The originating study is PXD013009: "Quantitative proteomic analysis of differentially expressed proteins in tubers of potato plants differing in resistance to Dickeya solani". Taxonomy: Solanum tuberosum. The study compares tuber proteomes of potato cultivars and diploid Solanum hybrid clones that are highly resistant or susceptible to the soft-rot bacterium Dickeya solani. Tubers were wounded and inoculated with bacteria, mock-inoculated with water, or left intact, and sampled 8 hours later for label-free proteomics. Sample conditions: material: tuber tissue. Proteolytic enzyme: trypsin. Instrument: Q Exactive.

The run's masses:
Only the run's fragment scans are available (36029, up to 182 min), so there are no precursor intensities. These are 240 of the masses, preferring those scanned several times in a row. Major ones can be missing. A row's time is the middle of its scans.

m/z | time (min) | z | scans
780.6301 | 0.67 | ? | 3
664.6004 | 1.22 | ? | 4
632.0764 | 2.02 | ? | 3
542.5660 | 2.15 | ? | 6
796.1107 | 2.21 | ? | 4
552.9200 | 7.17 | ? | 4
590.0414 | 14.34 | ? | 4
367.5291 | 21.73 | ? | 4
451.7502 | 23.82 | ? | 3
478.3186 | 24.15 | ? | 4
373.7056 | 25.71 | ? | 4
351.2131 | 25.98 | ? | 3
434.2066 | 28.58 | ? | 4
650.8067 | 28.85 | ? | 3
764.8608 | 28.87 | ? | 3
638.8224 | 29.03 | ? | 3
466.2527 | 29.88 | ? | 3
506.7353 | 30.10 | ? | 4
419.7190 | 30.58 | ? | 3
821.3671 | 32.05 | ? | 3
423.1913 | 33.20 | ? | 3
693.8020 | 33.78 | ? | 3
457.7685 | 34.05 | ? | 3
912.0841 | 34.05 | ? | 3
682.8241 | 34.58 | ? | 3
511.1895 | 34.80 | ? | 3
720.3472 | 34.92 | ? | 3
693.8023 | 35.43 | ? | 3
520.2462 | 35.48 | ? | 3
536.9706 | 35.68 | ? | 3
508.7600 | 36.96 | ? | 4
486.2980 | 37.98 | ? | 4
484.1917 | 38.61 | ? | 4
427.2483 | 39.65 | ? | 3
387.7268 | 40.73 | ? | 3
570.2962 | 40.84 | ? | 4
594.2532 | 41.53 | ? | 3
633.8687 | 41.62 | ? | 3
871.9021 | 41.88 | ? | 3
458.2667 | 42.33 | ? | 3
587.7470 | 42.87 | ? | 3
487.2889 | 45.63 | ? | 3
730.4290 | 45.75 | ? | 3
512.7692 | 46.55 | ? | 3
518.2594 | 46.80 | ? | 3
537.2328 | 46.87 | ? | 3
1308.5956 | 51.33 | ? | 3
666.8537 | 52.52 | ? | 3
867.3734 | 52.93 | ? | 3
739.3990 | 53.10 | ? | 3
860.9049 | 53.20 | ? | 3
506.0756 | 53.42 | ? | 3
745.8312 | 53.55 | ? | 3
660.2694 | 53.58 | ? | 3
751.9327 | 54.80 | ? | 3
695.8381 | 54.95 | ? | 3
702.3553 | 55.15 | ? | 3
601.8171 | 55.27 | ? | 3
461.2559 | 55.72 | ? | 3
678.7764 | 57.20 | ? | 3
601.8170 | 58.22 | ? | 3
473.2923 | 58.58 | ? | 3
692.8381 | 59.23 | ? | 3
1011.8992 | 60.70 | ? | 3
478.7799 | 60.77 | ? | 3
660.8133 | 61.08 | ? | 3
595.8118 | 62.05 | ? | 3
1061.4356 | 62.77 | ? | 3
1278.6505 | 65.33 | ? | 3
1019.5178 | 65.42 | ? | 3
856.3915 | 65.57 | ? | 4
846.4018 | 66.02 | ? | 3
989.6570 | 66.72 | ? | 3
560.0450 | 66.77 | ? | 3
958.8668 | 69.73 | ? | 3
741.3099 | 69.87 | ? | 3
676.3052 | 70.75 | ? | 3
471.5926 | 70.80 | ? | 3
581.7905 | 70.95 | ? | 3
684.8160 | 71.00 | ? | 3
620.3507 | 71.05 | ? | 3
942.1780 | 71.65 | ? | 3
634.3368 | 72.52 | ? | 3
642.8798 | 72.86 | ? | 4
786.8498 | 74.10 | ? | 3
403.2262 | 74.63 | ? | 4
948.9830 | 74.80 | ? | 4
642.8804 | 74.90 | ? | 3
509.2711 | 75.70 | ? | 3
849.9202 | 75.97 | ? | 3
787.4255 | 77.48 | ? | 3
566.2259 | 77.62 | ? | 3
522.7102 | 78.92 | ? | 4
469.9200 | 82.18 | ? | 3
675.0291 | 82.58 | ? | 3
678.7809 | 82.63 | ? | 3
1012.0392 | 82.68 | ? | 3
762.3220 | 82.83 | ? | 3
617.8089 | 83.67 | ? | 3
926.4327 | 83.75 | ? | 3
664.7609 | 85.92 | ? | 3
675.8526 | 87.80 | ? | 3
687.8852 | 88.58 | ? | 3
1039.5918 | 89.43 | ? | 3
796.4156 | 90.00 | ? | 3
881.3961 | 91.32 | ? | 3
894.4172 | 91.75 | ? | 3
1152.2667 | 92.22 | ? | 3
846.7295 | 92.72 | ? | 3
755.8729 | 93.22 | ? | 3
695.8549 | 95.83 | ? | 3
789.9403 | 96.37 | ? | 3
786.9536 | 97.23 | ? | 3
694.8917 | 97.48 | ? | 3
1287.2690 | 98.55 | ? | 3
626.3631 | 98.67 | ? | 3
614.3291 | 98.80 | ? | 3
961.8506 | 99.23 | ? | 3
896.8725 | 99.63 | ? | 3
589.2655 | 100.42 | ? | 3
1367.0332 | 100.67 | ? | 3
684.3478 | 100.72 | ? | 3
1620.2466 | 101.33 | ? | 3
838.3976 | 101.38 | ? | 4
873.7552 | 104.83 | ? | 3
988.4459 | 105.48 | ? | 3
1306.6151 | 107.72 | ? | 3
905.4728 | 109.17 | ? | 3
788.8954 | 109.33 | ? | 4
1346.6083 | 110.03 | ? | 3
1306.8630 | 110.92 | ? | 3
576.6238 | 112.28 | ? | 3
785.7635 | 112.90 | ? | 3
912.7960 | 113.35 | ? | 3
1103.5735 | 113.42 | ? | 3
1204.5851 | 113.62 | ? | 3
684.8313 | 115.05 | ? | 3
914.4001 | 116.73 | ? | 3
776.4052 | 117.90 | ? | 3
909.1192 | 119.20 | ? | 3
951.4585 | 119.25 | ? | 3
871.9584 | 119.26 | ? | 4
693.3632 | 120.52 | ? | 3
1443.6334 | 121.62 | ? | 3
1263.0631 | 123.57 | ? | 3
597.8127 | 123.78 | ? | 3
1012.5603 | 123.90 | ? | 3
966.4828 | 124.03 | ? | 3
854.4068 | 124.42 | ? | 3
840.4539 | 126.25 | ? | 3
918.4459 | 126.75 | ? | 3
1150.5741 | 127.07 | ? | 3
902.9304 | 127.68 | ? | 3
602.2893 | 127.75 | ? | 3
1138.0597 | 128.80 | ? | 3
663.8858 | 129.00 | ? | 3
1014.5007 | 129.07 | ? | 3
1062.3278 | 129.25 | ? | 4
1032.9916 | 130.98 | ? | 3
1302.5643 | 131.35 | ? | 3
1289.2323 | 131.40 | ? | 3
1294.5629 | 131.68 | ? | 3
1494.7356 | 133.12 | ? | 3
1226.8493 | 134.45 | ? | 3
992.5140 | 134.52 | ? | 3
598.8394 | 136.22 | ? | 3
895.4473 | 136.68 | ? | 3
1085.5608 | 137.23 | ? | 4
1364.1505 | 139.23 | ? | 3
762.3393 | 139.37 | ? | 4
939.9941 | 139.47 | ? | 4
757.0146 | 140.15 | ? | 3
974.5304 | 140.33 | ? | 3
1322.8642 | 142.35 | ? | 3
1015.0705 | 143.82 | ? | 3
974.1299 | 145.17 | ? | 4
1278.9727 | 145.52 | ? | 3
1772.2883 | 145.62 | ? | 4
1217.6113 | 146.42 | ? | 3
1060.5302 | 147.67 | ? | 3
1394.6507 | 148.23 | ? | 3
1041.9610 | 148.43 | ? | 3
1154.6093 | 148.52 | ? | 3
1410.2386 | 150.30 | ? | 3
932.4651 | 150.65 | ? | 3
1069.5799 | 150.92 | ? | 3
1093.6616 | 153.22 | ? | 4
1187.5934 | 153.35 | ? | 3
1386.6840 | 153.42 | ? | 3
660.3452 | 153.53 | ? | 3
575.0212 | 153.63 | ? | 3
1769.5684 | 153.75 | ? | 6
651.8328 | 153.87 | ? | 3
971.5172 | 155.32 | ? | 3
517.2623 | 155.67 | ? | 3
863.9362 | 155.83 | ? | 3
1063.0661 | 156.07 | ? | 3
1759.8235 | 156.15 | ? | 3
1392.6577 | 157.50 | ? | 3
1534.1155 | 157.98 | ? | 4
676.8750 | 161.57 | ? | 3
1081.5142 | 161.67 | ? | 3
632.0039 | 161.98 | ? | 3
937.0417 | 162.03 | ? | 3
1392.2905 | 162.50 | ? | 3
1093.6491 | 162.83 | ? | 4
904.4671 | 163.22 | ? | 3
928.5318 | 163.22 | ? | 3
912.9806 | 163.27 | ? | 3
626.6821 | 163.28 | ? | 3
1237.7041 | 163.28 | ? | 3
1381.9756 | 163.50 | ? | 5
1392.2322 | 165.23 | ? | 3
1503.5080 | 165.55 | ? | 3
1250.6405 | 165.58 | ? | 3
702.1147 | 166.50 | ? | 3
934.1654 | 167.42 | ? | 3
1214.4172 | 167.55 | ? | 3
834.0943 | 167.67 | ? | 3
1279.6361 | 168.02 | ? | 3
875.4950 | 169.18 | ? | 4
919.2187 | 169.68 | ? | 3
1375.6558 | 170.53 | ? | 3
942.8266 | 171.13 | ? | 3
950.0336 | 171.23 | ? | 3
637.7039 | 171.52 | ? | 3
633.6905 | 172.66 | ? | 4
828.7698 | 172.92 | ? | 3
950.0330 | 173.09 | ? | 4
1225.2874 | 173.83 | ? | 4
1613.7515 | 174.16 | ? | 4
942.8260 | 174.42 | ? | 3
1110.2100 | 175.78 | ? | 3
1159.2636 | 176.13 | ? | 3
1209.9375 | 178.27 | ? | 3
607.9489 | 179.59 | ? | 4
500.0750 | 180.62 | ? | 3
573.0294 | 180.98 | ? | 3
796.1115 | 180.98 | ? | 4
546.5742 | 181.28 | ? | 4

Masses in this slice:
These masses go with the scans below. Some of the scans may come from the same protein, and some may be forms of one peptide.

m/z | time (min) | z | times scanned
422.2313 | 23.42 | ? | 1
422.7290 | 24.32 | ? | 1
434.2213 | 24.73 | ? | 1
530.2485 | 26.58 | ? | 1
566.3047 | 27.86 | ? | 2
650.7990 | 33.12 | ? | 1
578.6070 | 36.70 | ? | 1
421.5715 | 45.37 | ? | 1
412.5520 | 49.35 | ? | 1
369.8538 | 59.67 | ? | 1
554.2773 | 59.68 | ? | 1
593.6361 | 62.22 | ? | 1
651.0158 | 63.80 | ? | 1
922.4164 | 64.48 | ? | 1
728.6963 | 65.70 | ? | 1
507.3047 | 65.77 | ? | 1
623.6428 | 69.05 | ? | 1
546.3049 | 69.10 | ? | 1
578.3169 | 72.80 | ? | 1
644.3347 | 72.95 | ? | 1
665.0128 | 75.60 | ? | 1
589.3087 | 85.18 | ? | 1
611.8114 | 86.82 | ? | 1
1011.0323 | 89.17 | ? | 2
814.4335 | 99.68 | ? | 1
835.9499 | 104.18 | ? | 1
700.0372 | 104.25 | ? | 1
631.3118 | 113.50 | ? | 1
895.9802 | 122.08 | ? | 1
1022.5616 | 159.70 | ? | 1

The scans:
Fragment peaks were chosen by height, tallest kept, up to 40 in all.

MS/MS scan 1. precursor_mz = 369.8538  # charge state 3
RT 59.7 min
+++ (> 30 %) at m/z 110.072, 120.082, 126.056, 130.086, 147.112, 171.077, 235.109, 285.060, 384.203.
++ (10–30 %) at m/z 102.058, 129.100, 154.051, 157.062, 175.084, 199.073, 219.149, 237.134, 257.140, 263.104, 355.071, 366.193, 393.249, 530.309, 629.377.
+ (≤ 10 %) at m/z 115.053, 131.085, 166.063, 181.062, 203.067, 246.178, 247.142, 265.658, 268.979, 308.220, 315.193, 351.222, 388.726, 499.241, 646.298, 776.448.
What it could be:
1. ESDFVHFVK: confident, 99%
Protein: diaminopimelate epimerase (KY290_038264, A0ABQ7TZ74)
Assigned peaks: H immonium (110.072), F immonium (120.082), y1-NH3 (130.086), y1 (147.112), b2-H2O (199.073), int. SD (203.067), int. FV-CO (219.149), int. DF-CO (235.109), int. VH (237.134), y2 (246.178), int. FV (247.142), int. DF (263.104), y4(2+) (265.658), y5(2+) (315.193), int. FVH (384.203), y6(2+) (388.726), y3 (393.249), y4 (530.309), y5 (629.377), y6 (776.448)

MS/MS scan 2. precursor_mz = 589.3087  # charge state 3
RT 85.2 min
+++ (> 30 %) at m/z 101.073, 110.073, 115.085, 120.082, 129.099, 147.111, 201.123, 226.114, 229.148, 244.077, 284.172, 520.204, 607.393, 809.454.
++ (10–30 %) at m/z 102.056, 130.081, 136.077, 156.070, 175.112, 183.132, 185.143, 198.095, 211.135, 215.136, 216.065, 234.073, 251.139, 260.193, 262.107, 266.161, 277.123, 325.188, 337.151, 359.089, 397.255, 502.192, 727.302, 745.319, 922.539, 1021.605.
What it could be:
1. QDFEPQVISDPLLHK: confident, 99%
Protein: CN hydrolase domain-containing protein (KY290_025972, A0ABQ7UV32)
Assigned peaks: E immonium (102.056), H immonium (110.073), F immonium (120.082), y1 (147.111), int. IS (201.123), y2-H2O (266.161), y2 (284.172), int. PQV (325.188), y3 (397.255), b4-H2O (502.192), b4 (520.204), y5 (607.393), b6-H2O (727.302), b6 (745.319), y7 (809.454), y8 (922.539), y9 (1021.605)

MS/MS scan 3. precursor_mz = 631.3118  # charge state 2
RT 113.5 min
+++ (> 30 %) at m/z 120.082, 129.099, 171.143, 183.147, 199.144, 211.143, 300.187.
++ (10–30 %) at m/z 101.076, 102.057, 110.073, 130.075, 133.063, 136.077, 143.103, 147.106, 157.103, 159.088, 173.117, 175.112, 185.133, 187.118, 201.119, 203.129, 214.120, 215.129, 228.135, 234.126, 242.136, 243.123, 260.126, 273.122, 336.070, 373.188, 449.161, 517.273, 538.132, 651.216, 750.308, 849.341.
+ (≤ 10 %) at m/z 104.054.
What it could be:
1. VVISDC(mmts)GELPIA: leaning, 65%
Protein: Peptidyl-prolyl cis-trans isomerase (LOC102602349, M1A2T5), if the peptide is right
Assigned peaks: E immonium (102.057), b2 (199.144), y3 (300.187), b8 (849.341)

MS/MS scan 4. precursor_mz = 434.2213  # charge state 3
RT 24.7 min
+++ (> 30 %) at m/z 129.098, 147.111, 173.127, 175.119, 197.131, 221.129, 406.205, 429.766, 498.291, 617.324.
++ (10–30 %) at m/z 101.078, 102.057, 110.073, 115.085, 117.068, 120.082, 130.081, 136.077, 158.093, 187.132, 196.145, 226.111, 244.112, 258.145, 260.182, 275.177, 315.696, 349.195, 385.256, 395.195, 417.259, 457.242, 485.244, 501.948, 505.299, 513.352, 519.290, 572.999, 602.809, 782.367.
What it could be:
1. GSDKPPAELGSSR: fairly confident, 90%
Protein: Guanosine nucleotide diphosphate dissociation inhibitor (KY290_012512, A0ABQ7W3Q4) (or a close relative)
Assigned peaks: a2 (117.068), y1-NH3 (158.093), y1 (175.119), int. LGS (258.145), int. PPAE (395.195), y4 (406.205), y9(2+) (457.242), y5 (519.290), b8 (782.367)

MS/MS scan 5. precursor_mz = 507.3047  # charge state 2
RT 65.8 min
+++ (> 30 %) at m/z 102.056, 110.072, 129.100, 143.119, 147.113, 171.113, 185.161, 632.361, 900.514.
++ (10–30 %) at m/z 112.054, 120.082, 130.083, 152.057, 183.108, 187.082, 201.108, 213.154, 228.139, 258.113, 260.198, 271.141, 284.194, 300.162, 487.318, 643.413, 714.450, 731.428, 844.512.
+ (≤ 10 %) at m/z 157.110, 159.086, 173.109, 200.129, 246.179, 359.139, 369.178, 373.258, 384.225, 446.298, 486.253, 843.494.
What it could be:
1. LGEAGVNLLK: confident, 99%
Protein: D-3-phosphoglycerate dehydrogenase (KY290_003623, A0ABQ7WTX7)
Assigned peaks: E immonium (102.056), a2 (143.119), y1 (147.113), b2 (171.113), y2 (260.198), int. GVN (271.141), int. GVNL (384.225), y4 (487.318), y6 (643.413), y7 (714.450), y8 (843.494), y9 (900.514)

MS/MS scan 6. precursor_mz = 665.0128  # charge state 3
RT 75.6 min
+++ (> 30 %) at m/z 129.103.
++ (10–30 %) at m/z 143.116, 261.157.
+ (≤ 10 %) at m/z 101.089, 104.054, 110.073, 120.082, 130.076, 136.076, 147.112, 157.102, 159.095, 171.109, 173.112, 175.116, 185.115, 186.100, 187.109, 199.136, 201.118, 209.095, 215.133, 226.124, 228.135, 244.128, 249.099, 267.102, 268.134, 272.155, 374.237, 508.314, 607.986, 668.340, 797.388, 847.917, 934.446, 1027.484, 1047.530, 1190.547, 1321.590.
What it could be:
1. GIKPSTTNFLHEYMINK: confident, 99%
Protein: Mitochondrial glycoprotein family protein (KY290_017534, A0ABQ7VBT6)
Assigned peaks: M immonium (104.054), H immonium (110.073), F immonium (120.082), y1-H2O (129.103), Y immonium (136.076), a2 (143.116), y1 (147.112), b2 (171.109), y2-NH3 (244.128), y2 (261.157), y3 (374.237), y5 (668.340), y6 (797.388), y14(2+) (847.917), y7 (934.446), y8 (1047.530)

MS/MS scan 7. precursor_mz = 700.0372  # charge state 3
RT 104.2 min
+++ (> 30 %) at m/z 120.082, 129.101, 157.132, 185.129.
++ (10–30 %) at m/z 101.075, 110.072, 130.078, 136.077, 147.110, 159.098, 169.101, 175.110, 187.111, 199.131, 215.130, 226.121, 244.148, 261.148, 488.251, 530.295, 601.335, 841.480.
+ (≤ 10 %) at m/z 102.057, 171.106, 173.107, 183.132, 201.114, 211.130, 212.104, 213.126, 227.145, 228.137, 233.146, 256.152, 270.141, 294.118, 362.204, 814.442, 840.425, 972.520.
What it could be:
1. AIASADFISLHMPLTPATNK: fairly confident, 90%
Protein: D-3-phosphoglycerate dehydrogenase (KY290_003623, A0ABQ7WTX7)
Assigned peaks: H immonium (110.072), F immonium (120.082), y1-H2O (129.101), a2 (157.132), b2 (185.129), y3 (362.204), y5 (530.295), y8 (841.480), y9 (972.520)

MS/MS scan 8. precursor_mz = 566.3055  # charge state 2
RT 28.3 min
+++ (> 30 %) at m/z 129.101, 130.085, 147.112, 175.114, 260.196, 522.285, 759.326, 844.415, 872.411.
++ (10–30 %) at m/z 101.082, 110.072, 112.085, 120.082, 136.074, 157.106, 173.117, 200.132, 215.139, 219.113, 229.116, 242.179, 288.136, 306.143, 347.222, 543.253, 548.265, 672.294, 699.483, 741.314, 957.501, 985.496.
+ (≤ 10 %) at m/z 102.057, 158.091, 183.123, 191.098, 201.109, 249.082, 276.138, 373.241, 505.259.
What it could be:
1. RPSSDESLLK: confident, 99%
Protein: Mitochondrial glycoprotein family protein (KY290_017534, A0ABQ7VBT6)
Assigned peaks: y1-H2O (129.101), y1-NH3 (130.085), y1 (147.112), y2 (260.196), b5 (543.253), b6 (672.294), b7-H2O (741.314), b7 (759.326), a8 (844.415), b8 (872.411), a9 (957.501), b9 (985.496)

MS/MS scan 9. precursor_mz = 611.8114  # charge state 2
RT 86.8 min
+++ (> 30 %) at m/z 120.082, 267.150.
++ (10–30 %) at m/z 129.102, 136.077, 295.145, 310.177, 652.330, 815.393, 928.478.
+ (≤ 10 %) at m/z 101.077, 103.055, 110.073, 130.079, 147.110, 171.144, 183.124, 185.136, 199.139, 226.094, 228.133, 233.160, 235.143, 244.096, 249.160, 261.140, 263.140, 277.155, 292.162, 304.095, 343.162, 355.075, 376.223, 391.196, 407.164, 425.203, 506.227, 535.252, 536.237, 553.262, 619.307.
What it could be:
1. FFIYVQDYK: confident, 99%
Protein: Guanosine nucleotide diphosphate dissociation inhibitor (KY290_012512, A0ABQ7W3Q4)
Assigned peaks: F immonium (120.082), y1-H2O (129.102), Y immonium (136.077), int. VQ (228.133), int. YV-CO (235.143), int. IY-CO (249.160), int. YV (263.140), a2 (267.150), int. IY (277.155), b2 (295.145), y2 (310.177), int. VQD (343.162), int. IYV (376.223), int. YVQ (391.196), y3 (425.203), int. YVQD (506.227), y4-H2O (535.252), y4-NH3 (536.237), y4 (553.262), y5 (652.330), y6 (815.393), y7 (928.478)

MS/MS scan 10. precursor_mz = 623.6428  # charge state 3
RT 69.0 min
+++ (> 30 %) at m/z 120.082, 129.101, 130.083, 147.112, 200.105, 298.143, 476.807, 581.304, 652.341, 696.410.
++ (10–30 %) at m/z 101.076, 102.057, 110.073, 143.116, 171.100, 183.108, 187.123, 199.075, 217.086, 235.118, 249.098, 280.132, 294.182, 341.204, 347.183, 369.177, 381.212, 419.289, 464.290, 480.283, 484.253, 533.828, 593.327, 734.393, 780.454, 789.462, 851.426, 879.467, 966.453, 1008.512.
What it could be:
1. ESVAQFAQENIAPHAEK: fairly confident, 90%
Protein: Isovaleryl-CoA dehydrogenase, mitochondrial (IVD, Q9FS87)
Assigned peaks: H immonium (110.073), F immonium (120.082), y1-H2O (129.101), y1 (147.112), b3-H2O (298.143), b4-H2O (369.177), y4 (484.253), y5 (581.304), y6 (652.341), y8 (879.467), y9 (1008.512)

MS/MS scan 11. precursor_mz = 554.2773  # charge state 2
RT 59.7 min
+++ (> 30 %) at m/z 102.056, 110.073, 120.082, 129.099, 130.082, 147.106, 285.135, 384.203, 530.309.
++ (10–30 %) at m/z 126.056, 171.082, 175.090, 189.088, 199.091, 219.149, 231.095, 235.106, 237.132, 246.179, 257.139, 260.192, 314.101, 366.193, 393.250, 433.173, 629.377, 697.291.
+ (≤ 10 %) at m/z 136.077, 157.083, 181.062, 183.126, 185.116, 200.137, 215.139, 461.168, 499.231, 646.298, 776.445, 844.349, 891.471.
The same neutral mass as scan 1, at another charge and at about the same time. Shared peaks include scan 1's y2, y3, y4, y5 and y6.
What it could be:
1. ESDFVHFVK: confident, 99%
Protein: diaminopimelate epimerase (KY290_038264, A0ABQ7TZ74)
Assigned peaks: a1 (102.056), H immonium (110.073), F immonium (120.082), a2 (189.088), y2 (246.179), int. HF-CO (257.139), int. HF (285.135), b3-H2O (314.101), int. FVH (384.203), y3 (393.250), b4-H2O (461.168), int. DFVH (499.231), y4 (530.309), y5 (629.377), b6-H2O (697.291), y6 (776.445), y7 (891.471)

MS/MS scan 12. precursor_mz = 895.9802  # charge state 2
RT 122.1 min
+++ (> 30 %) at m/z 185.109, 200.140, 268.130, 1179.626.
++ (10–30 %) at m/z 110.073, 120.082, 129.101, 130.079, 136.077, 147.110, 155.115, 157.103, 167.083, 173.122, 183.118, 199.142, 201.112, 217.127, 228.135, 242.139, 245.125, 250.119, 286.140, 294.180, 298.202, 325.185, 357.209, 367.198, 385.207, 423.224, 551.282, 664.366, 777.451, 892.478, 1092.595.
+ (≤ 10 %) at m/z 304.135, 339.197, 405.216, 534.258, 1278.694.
What it could be:
1. NLPSTVSSLDILQEFK: confident, 99%
Protein: G3BP-like protein (KY290_029503, A0ABQ7UKX3)
Assigned peaks: F immonium (120.082), y1-H2O (129.101), a2 (200.140), b2 (228.135), int. PST-H2O (268.130), int. PST (286.140), y2 (294.180), b3 (325.185), int. PSTV (385.207), y3-H2O (405.216), y3 (423.224), y4-NH3 (534.258), y4 (551.282), y5 (664.366), y6 (777.451), y7 (892.478), y9 (1092.595), y10 (1179.626), y11 (1278.694)

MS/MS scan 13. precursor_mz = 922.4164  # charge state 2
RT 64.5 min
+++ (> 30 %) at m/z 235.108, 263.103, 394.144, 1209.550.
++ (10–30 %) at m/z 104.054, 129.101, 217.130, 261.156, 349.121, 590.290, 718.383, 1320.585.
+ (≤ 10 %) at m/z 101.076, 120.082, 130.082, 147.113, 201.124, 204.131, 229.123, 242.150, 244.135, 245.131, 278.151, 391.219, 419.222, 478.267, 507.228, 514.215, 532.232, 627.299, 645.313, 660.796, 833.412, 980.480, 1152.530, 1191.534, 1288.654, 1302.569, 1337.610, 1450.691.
What it could be:
1. DFMIQGGDFDKGNGTGGK: confident, 99%
Protein: Peptidyl-prolyl cis-trans isomerase (LOC102602349, M1A2T5)
Assigned peaks: M immonium (104.054), F immonium (120.082), y1-H2O (129.101), y1 (147.113), a2 (235.108), int. IQ (242.150), int. MI (245.131), y3 (261.156), b2 (263.103), b3 (394.144), y5 (419.222), b4 (507.228), y7 (590.290), y14-NH3(2+) (660.796), y8 (718.383), y9 (833.412), y10 (980.480), y12 (1152.530), y13-H2O (1191.534), y13 (1209.550), y14-NH3 (1320.585), y14 (1337.610), y15 (1450.691)

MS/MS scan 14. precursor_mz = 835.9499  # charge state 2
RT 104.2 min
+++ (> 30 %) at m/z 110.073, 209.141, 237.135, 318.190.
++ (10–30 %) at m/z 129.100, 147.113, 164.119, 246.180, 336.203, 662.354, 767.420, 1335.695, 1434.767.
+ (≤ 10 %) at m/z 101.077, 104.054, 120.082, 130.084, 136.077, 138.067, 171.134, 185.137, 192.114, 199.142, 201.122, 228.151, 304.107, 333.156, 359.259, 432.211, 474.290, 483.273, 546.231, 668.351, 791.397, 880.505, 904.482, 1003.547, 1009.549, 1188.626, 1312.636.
What it could be:
1. HVVFGQVLEGMDIVK: confident, 99%
Protein: Peptidyl-prolyl cis-trans isomerase (LOC102602349, M1A2T5)
Assigned peaks: M immonium (104.054), H immonium (110.073), F immonium (120.082), y1-NH3 (130.084), y1 (147.113), a2 (209.141), b2 (237.135), y2 (246.180), b3-H2O (318.190), int. FGQ (333.156), b3 (336.203), y3 (359.259), y4 (474.290), b4 (483.273), y6 (662.354), b6 (668.351), b7 (767.420), y7 (791.397), b8 (880.505), y8 (904.482), y9 (1003.547), b9 (1009.549), y11 (1188.626), b12 (1312.636), y12 (1335.695), y13 (1434.767)

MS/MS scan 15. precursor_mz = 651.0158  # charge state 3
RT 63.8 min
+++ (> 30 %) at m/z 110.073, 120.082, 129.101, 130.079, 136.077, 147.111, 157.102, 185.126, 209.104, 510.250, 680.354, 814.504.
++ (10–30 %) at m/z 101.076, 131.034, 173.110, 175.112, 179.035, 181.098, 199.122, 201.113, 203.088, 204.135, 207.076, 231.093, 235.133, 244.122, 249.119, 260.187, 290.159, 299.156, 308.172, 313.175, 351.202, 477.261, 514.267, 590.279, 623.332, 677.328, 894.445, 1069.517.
What it could be:
1. HAVMAIGVDDQPSKEILK: fairly confident, 90%
Protein: D-3-phosphoglycerate dehydrogenase (KY290_003623, A0ABQ7WTX7)
Assigned peaks: H immonium (110.073), y1-H2O (129.101), y1 (147.111), b2 (209.104), b3-H2O (290.159), b3 (308.172), b5 (510.250), b6 (623.332), b7 (680.354), y7 (814.504), b9 (894.445)

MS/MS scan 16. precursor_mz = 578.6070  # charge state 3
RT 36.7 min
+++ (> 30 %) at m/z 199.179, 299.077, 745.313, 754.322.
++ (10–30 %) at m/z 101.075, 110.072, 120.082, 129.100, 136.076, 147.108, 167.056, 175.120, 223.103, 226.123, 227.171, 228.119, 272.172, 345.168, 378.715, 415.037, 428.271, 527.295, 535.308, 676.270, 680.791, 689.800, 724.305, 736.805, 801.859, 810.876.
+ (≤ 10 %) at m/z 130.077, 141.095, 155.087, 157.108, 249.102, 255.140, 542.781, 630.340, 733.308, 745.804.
What it could be:
1. LIEC(mmts)QETDRGDRPR: confident, 99%
Protein: Peptidyl-prolyl cis-trans isomerase (LOC102602349, M1A2T5)
Assigned peaks: y1-H2O (157.108), y1 (175.120), a2 (199.179), y2-NH3 (255.140), y2 (272.172), y6(2+) (378.715), y3 (428.271), y11-H2O(2+) (680.791), y11(2+) (689.800), y12-H2O(2+) (745.313), y12-NH3(2+) (745.804), y12(2+) (754.322), y13-H2O(2+) (801.859), y13(2+) (810.876)

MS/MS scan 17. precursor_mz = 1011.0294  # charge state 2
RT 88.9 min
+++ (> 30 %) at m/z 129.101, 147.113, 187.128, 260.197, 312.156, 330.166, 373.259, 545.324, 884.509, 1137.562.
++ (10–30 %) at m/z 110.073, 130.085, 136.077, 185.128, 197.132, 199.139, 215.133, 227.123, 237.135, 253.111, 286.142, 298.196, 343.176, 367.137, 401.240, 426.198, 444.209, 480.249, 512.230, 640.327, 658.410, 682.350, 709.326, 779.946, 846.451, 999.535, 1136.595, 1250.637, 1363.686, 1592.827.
What it could be:
1. VTVADARFC(mmts)KPLDADLIK: tentative, 40%
Protein: 1-deoxy-D-xylulose-5-phosphate synthase (LOC102598525, M1BBK8), if the peptide is right
Assigned peaks: y1-H2O (129.101), y1-NH3 (130.085), y1 (147.113), y2 (260.197), int. VAD (286.142), y8 (884.509), b10 (1137.562)

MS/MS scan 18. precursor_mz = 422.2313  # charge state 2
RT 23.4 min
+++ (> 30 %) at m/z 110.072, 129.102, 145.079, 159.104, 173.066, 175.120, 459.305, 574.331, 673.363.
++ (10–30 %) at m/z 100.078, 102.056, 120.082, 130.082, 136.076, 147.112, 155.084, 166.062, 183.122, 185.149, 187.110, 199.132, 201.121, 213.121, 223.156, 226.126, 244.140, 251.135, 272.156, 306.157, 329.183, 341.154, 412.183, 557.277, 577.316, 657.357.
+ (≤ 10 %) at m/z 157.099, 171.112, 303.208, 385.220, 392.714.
What it could be:
1. VSPDQAVK: fairly confident, 85%
Protein: diaminopimelate epimerase (KY290_038264, A0ABQ7TZ74)
Assigned peaks: y1-H2O (129.102), y1 (147.112), b2 (187.110), y6(2+) (329.183), y6 (657.357)

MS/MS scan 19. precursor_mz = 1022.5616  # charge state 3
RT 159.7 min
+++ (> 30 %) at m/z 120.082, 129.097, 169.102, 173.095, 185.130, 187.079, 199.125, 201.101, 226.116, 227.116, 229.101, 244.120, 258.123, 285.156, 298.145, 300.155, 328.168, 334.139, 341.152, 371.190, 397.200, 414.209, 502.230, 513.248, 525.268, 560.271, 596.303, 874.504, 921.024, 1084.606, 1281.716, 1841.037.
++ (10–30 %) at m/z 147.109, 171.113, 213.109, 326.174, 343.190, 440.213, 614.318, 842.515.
What it could be:
1. GELAATAVNAPMVPAEVLSELKPFVALAEK: tentative, 60%
Protein: D-3-phosphoglycerate dehydrogenase (KY290_003623, A0ABQ7WTX7), if the peptide is right
Assigned peaks: F immonium (120.082), int. AVN (285.156), b3 (300.155), int. PMV (328.168), b4 (371.190), b6-H2O (525.268), b7-H2O (596.303), b7 (614.318), y8 (874.504), y17(2+) (921.024), y20(2+) (1084.606), y17 (1841.037)

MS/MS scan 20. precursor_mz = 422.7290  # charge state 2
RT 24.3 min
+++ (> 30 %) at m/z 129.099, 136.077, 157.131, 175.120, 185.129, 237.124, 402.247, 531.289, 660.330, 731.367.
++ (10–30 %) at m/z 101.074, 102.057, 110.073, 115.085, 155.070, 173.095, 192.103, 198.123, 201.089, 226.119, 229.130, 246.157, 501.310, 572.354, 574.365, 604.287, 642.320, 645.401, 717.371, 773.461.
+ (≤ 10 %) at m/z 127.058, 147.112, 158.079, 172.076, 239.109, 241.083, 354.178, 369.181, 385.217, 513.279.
What it could be:
1. LAEEGVAR: confident, 99%
Protein: Uncharacterized protein (KY290_035863, A0ABQ7TRY6)
Assigned peaks: E immonium (102.057), y1 (175.120), b2 (185.129), int. AE (201.089), y2-NH3 (229.130), y2 (246.157), y4-NH3 (385.217), y4 (402.247), y5-H2O (513.279), y5 (531.289), y6-H2O (642.320), y6 (660.330), y7 (731.367)

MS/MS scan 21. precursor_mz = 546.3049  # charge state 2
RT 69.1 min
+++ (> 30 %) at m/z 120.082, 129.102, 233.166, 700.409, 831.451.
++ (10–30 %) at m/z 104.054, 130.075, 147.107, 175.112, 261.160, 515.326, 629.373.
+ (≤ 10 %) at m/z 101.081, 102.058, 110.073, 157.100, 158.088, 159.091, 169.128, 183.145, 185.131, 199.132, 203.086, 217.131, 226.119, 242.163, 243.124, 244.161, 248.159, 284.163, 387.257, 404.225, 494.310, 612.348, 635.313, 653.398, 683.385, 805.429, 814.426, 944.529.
What it could be:
1. FIMANGALVR: confident, 99%
Protein: Guanosine nucleotide diphosphate dissociation inhibitor (KY290_012512, A0ABQ7W3Q4)
Assigned peaks: M immonium (104.054), F immonium (120.082), int. MA (203.086), a2 (233.166), b2 (261.160), y5 (515.326), y6-NH3 (612.348), y6 (629.373), y7-NH3 (683.385), y7 (700.409), y8-NH3 (814.426), y8 (831.451), y9 (944.529)

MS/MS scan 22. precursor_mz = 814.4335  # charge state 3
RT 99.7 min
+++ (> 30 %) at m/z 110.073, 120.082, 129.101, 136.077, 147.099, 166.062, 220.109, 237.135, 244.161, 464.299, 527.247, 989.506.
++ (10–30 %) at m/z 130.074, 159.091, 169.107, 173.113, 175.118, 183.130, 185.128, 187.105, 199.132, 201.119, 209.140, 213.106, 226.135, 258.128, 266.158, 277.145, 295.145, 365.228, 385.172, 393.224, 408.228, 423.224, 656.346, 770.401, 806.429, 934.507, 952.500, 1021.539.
What it could be:
1. VHKVPATDMEALKSPLMGIFEK: fairly confident, 90%
Protein: Guanosine nucleotide diphosphate dissociation inhibitor (KY290_012512, A0ABQ7W3Q4)
Assigned peaks: H immonium (110.073), F immonium (120.082), y1-H2O (129.101), a2 (209.140), b2 (237.135), b3 (365.228), int. PATD (385.172), y3 (423.224), b4 (464.299), y8 (934.507), y18(2+) (989.506), y9 (1021.539)

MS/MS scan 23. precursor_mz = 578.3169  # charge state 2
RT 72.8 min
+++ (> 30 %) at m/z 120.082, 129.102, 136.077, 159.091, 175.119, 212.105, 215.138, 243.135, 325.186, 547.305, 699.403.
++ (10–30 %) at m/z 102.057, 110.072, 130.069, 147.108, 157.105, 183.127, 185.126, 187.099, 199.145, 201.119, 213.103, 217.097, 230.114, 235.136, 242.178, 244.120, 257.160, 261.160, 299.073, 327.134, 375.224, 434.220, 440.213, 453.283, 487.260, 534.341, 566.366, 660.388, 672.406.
What it could be:
1. IEVDPNLKID: fairly confident, 90%
Protein: Uncharacterized protein (KY290_035863, A0ABQ7TRY6)
Assigned peaks: E immonium (102.057), a2 (215.138), b2 (243.135), int. PNL (325.186), y3 (375.224), int. DPNL (440.213), int. PNLK (453.283), int. PNLKI (566.366), y6 (699.403)

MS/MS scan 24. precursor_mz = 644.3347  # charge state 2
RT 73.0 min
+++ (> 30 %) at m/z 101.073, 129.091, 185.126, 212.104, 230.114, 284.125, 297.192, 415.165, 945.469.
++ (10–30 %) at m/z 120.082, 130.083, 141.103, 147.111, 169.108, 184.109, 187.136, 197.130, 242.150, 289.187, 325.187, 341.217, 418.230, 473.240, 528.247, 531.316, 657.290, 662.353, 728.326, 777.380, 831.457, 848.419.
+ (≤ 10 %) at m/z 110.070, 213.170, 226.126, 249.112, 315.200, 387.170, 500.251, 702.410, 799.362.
What it could be:
1. GATLPADMIEAAK: confident, 99%
Protein: Protein RETICULATA, chloroplastic (LOC102591402, M1C8X3)
Assigned peaks: y1 (147.111), b3-H2O (212.104), b3 (230.114), int. PAD (284.125), y3 (289.187), b4-H2O (325.187), int. PADM (415.165), y4 (418.230), y9(2+) (473.240), int. PADMI (528.247), y5 (531.316), int. PADMIE (657.290), y6 (662.353), y7 (777.380), y8 (848.419), y9 (945.469)

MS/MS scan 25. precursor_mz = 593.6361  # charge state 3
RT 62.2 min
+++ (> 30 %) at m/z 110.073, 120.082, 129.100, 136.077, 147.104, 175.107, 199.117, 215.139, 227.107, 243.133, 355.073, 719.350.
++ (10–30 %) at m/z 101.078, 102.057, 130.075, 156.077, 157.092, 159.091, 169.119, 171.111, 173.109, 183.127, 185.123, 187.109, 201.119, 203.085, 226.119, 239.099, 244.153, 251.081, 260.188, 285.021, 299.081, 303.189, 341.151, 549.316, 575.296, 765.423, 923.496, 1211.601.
What it could be:
1. IEVPENSSSASFLDRK: fairly confident, 90%
Protein: diaminopimelate epimerase (KY290_038264, A0ABQ7TZ74)
Assigned peaks: F immonium (120.082), a2 (215.139), b2 (243.133), y13(2+) (719.350), y6 (765.423), y8 (923.496), y11 (1211.601)

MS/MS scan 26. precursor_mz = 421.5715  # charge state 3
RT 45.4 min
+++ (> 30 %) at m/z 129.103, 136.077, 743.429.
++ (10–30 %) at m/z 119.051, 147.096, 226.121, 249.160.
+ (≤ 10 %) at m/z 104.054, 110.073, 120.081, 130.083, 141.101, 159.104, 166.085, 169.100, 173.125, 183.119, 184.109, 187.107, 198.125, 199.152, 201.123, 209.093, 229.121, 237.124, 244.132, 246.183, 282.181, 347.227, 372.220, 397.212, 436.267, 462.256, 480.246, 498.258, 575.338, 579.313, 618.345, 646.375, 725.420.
What it could be:
1. YLDKPALDTVK: confident, 99%
Protein: Guanosine nucleotide diphosphate dissociation inhibitor (KY290_012512, A0ABQ7W3Q4)
Assigned peaks: y1-H2O (129.103), Y immonium (136.077), int. TV (201.123), y2 (246.183), a2 (249.160), int. PAL (282.181), y3 (347.227), y7(2+) (372.220), y8(2+) (436.267), y4 (462.256), int. PALDT (498.258), y5 (575.338), y6 (646.375), y7-H2O (725.420), y7 (743.429)

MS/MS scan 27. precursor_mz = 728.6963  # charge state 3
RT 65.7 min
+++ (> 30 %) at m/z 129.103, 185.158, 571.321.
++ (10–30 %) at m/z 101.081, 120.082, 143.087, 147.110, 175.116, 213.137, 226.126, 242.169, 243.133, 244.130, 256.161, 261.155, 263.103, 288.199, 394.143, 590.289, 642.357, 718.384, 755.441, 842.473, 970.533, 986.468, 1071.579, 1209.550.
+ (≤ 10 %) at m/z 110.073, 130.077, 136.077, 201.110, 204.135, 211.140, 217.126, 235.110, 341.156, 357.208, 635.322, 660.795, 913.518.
Compared with scan 13, the neutral mass is about 340.25 Da heavier. Recurring here: that scan's y3, y7, y8 and y13.
What it could be:
1. VIKDFMIQGGDFDKGNGTGGK: fairly confident, 90%
Protein: Peptidyl-prolyl cis-trans isomerase (LOC102602349, M1A2T5)
Assigned peaks: F immonium (120.082), y1-H2O (129.103), y5-H2O(2+) (201.110), y2 (204.135), y3-NH3 (244.130), y3 (261.155), int. DFM (394.143), y7 (590.289), y14-NH3(2+) (660.795), y8 (718.384), y19(2+) (986.468), y13 (1209.550)
Probably co-isolated: AALETGASLAPGELR (2+), giving y5 (571.321), y6 (642.357), y7 (755.441), y8 (842.473), y10 (970.533), y11 (1071.579)

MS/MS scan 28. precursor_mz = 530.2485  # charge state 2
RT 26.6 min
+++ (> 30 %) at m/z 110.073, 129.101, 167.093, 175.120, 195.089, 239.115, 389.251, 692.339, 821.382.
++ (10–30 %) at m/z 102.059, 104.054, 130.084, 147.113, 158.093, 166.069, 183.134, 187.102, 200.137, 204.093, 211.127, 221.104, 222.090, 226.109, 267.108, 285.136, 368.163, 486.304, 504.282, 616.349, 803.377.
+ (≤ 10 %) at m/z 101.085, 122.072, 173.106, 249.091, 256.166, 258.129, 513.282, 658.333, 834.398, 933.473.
What it could be:
1. THEGMDLTR: confident, 99%
Protein: Guanosine nucleotide diphosphate dissociation inhibitor (KY290_012512, A0ABQ7W3Q4)
Assigned peaks: M immonium (104.054), H immonium (110.073), y1-NH3 (158.093), y1 (175.120), b2-H2O (221.104), b2 (239.115), int. HE (267.108), b3 (368.163), y3 (389.251), y4 (504.282), y6 (692.339), y7-H2O (803.377), y7 (821.382)

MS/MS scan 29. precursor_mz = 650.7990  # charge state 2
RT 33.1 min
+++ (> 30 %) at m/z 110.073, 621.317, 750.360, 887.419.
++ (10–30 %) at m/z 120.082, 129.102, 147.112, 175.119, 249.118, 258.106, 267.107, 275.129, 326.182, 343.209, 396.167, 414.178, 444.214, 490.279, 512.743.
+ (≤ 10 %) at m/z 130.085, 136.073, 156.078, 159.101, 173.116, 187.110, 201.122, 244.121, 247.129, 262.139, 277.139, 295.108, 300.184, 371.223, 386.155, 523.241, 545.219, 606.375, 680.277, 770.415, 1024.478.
What it could be:
1. FEHHEMFPAR: confident, 99%
Protein: diaminopimelate epimerase (KY290_038264, A0ABQ7TZ74)
Assigned peaks: H immonium (110.073), F immonium (120.082), y1 (175.119), int. EH (267.107), y3-NH3 (326.182), y3 (343.209), b3-H2O (396.167), b3 (414.178), y7(2+) (444.214), y4 (490.279), y8(2+) (512.743), int. HEMF (545.219), y5 (621.317), b5 (680.277), y6 (750.360), y7 (887.419), y8 (1024.478)

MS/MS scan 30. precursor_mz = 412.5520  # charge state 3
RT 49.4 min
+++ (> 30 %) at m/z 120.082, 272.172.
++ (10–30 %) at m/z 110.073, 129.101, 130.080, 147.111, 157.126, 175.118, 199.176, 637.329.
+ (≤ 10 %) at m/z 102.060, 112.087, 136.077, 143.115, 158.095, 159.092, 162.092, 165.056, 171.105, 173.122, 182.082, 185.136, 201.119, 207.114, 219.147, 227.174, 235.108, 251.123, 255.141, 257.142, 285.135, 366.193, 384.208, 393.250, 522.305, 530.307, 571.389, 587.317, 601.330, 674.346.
Compared with scan 1, this peptide measures about 128.09 Da heavier. Recurring here: that scan's y1, y3 and y4.
What it could be:
1. KESDFVHFVK: fairly confident, 90%
Protein: diaminopimelate epimerase (KY290_038264, A0ABQ7TZ74)
Assigned peaks: H immonium (110.073), F immonium (120.082), y1-H2O (129.101), y1 (147.111), y4-NH3(2+) (257.142), y3 (393.250), y4 (530.307)

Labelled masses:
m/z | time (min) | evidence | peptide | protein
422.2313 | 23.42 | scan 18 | VSPDQAVK | diaminopimelate epimerase (A0ABQ7TZ74)
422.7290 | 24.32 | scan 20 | LAEEGVAR | Uncharacterized protein (A0ABQ7TRY6)
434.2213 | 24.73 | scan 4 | GSDKPPAELGSSR | Guanosine nucleotide diphosphate dissociation inhibitor (A0ABQ7W3Q4) (or a close relative)
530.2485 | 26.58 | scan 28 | THEGMDLTR | Guanosine nucleotide diphosphate dissociation inhibitor (A0ABQ7W3Q4)
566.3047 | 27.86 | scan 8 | RPSSDESLLK | Mitochondrial glycoprotein family protein (A0ABQ7VBT6)
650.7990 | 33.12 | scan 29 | FEHHEMFPAR | diaminopimelate epimerase (A0ABQ7TZ74)
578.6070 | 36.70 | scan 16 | LIEC(mmts)QETDRGDRPR | Peptidyl-prolyl cis-trans isomerase (M1A2T5)
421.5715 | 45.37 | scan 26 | YLDKPALDTVK | Guanosine nucleotide diphosphate dissociation inhibitor (A0ABQ7W3Q4)
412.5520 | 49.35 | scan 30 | KESDFVHFVK | diaminopimelate epimerase (A0ABQ7TZ74)
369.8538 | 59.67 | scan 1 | ESDFVHFVK | diaminopimelate epimerase (A0ABQ7TZ74)
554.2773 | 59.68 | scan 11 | ESDFVHFVK | diaminopimelate epimerase (A0ABQ7TZ74)
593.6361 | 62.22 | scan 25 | IEVPENSSSASFLDRK | diaminopimelate epimerase (A0ABQ7TZ74)
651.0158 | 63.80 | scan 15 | HAVMAIGVDDQPSKEILK | D-3-phosphoglycerate dehydrogenase (A0ABQ7WTX7)
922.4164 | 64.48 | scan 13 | DFMIQGGDFDKGNGTGGK | Peptidyl-prolyl cis-trans isomerase (M1A2T5)
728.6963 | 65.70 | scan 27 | VIKDFMIQGGDFDKGNGTGGK | Peptidyl-prolyl cis-trans isomerase (M1A2T5)
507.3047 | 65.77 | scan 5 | LGEAGVNLLK | D-3-phosphoglycerate dehydrogenase (A0ABQ7WTX7)
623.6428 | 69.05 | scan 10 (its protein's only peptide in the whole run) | ESVAQFAQENIAPHAEK | IVD (rests on one peptide)
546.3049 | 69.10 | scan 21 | FIMANGALVR | Guanosine nucleotide diphosphate dissociation inhibitor (A0ABQ7W3Q4)
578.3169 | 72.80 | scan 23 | IEVDPNLKID | Uncharacterized protein (A0ABQ7TRY6)
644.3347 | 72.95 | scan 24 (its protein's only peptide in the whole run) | GATLPADMIEAAK | Protein RETICULATA, chloroplastic (M1C8X3) (rests on one peptide)
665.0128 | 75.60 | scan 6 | GIKPSTTNFLHEYMINK | Mitochondrial glycoprotein family protein (A0ABQ7VBT6)
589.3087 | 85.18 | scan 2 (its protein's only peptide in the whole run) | QDFEPQVISDPLLHK | CN hydrolase domain-containing protein (A0ABQ7UV32) (rests on one peptide)
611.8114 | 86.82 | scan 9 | FFIYVQDYK | Guanosine nucleotide diphosphate dissociation inhibitor (A0ABQ7W3Q4)
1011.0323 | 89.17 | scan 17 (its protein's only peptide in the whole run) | VTVADARFC(mmts)KPLDADLIK (only a guess) | 1-deoxy-D-xylulose-5-phosphate synthase (M1BBK8), if the peptide is right (rests on one peptide)
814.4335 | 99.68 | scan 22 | VHKVPATDMEALKSPLMGIFEK | Guanosine nucleotide diphosphate dissociation inhibitor (A0ABQ7W3Q4)
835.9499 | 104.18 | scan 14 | HVVFGQVLEGMDIVK | Peptidyl-prolyl cis-trans isomerase (M1A2T5)
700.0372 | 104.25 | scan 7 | AIASADFISLHMPLTPATNK | D-3-phosphoglycerate dehydrogenase (A0ABQ7WTX7)
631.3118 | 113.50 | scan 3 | VVISDC(mmts)GELPIA (uncertain) | Peptidyl-prolyl cis-trans isomerase (M1A2T5), if the peptide is right
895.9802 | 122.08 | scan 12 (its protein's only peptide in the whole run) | NLPSTVSSLDILQEFK | G3BP-like protein (A0ABQ7UKX3) (rests on one peptide)
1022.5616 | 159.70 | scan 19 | GELAATAVNAPMVPAEVLSELKPFVALAEK (uncertain) | D-3-phosphoglycerate dehydrogenase (A0ABQ7WTX7), if the peptide is right

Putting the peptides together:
- Scans 1, 11, 18, 25, 29 and 30: 5 peptides of diaminopimelate epimerase (KY290_038264, A0ABQ7TZ74). These scans cover residues 60-84, 105-112 and 269-278 of its 363 residues.
- Scans 4, 9, 21, 22, 26 and 28: 6 peptides of Guanosine nucleotide diphosphate dissociation inhibitor (KY290_012512, A0ABQ7W3Q4). These scans cover residues 57-69, 79-88, 115-136, 142-150, 156-164 and 196-206 of its 444 residues. 1 of the peptides could also come from a close relative.
- Scans 5, 7 and 15: 3 peptides of D-3-phosphoglycerate dehydrogenase (KY290_003623, A0ABQ7WTX7). These scans cover residues 63-72, 244-263 and 562-579 of its 595 residues. Scan 19 may belong here too.
- Scans 6 and 8: 2 peptides of Mitochondrial glycoprotein family protein (KY290_017534, A0ABQ7VBT6). These scans cover residues 61-70 and 221-237 of its 255 residues.
- Scans 13, 14, 16 and 27: 4 peptides of Peptidyl-prolyl cis-trans isomerase (LOC102602349, M1A2T5). These scans cover residues 136-156 and 206-234 of its 248 residues. Scan 3 may belong here too.
- Scans 20 and 23: 2 peptides of Uncharacterized protein (KY290_035863, A0ABQ7TRY6). These scans cover residues 129-146 of its 146 residues.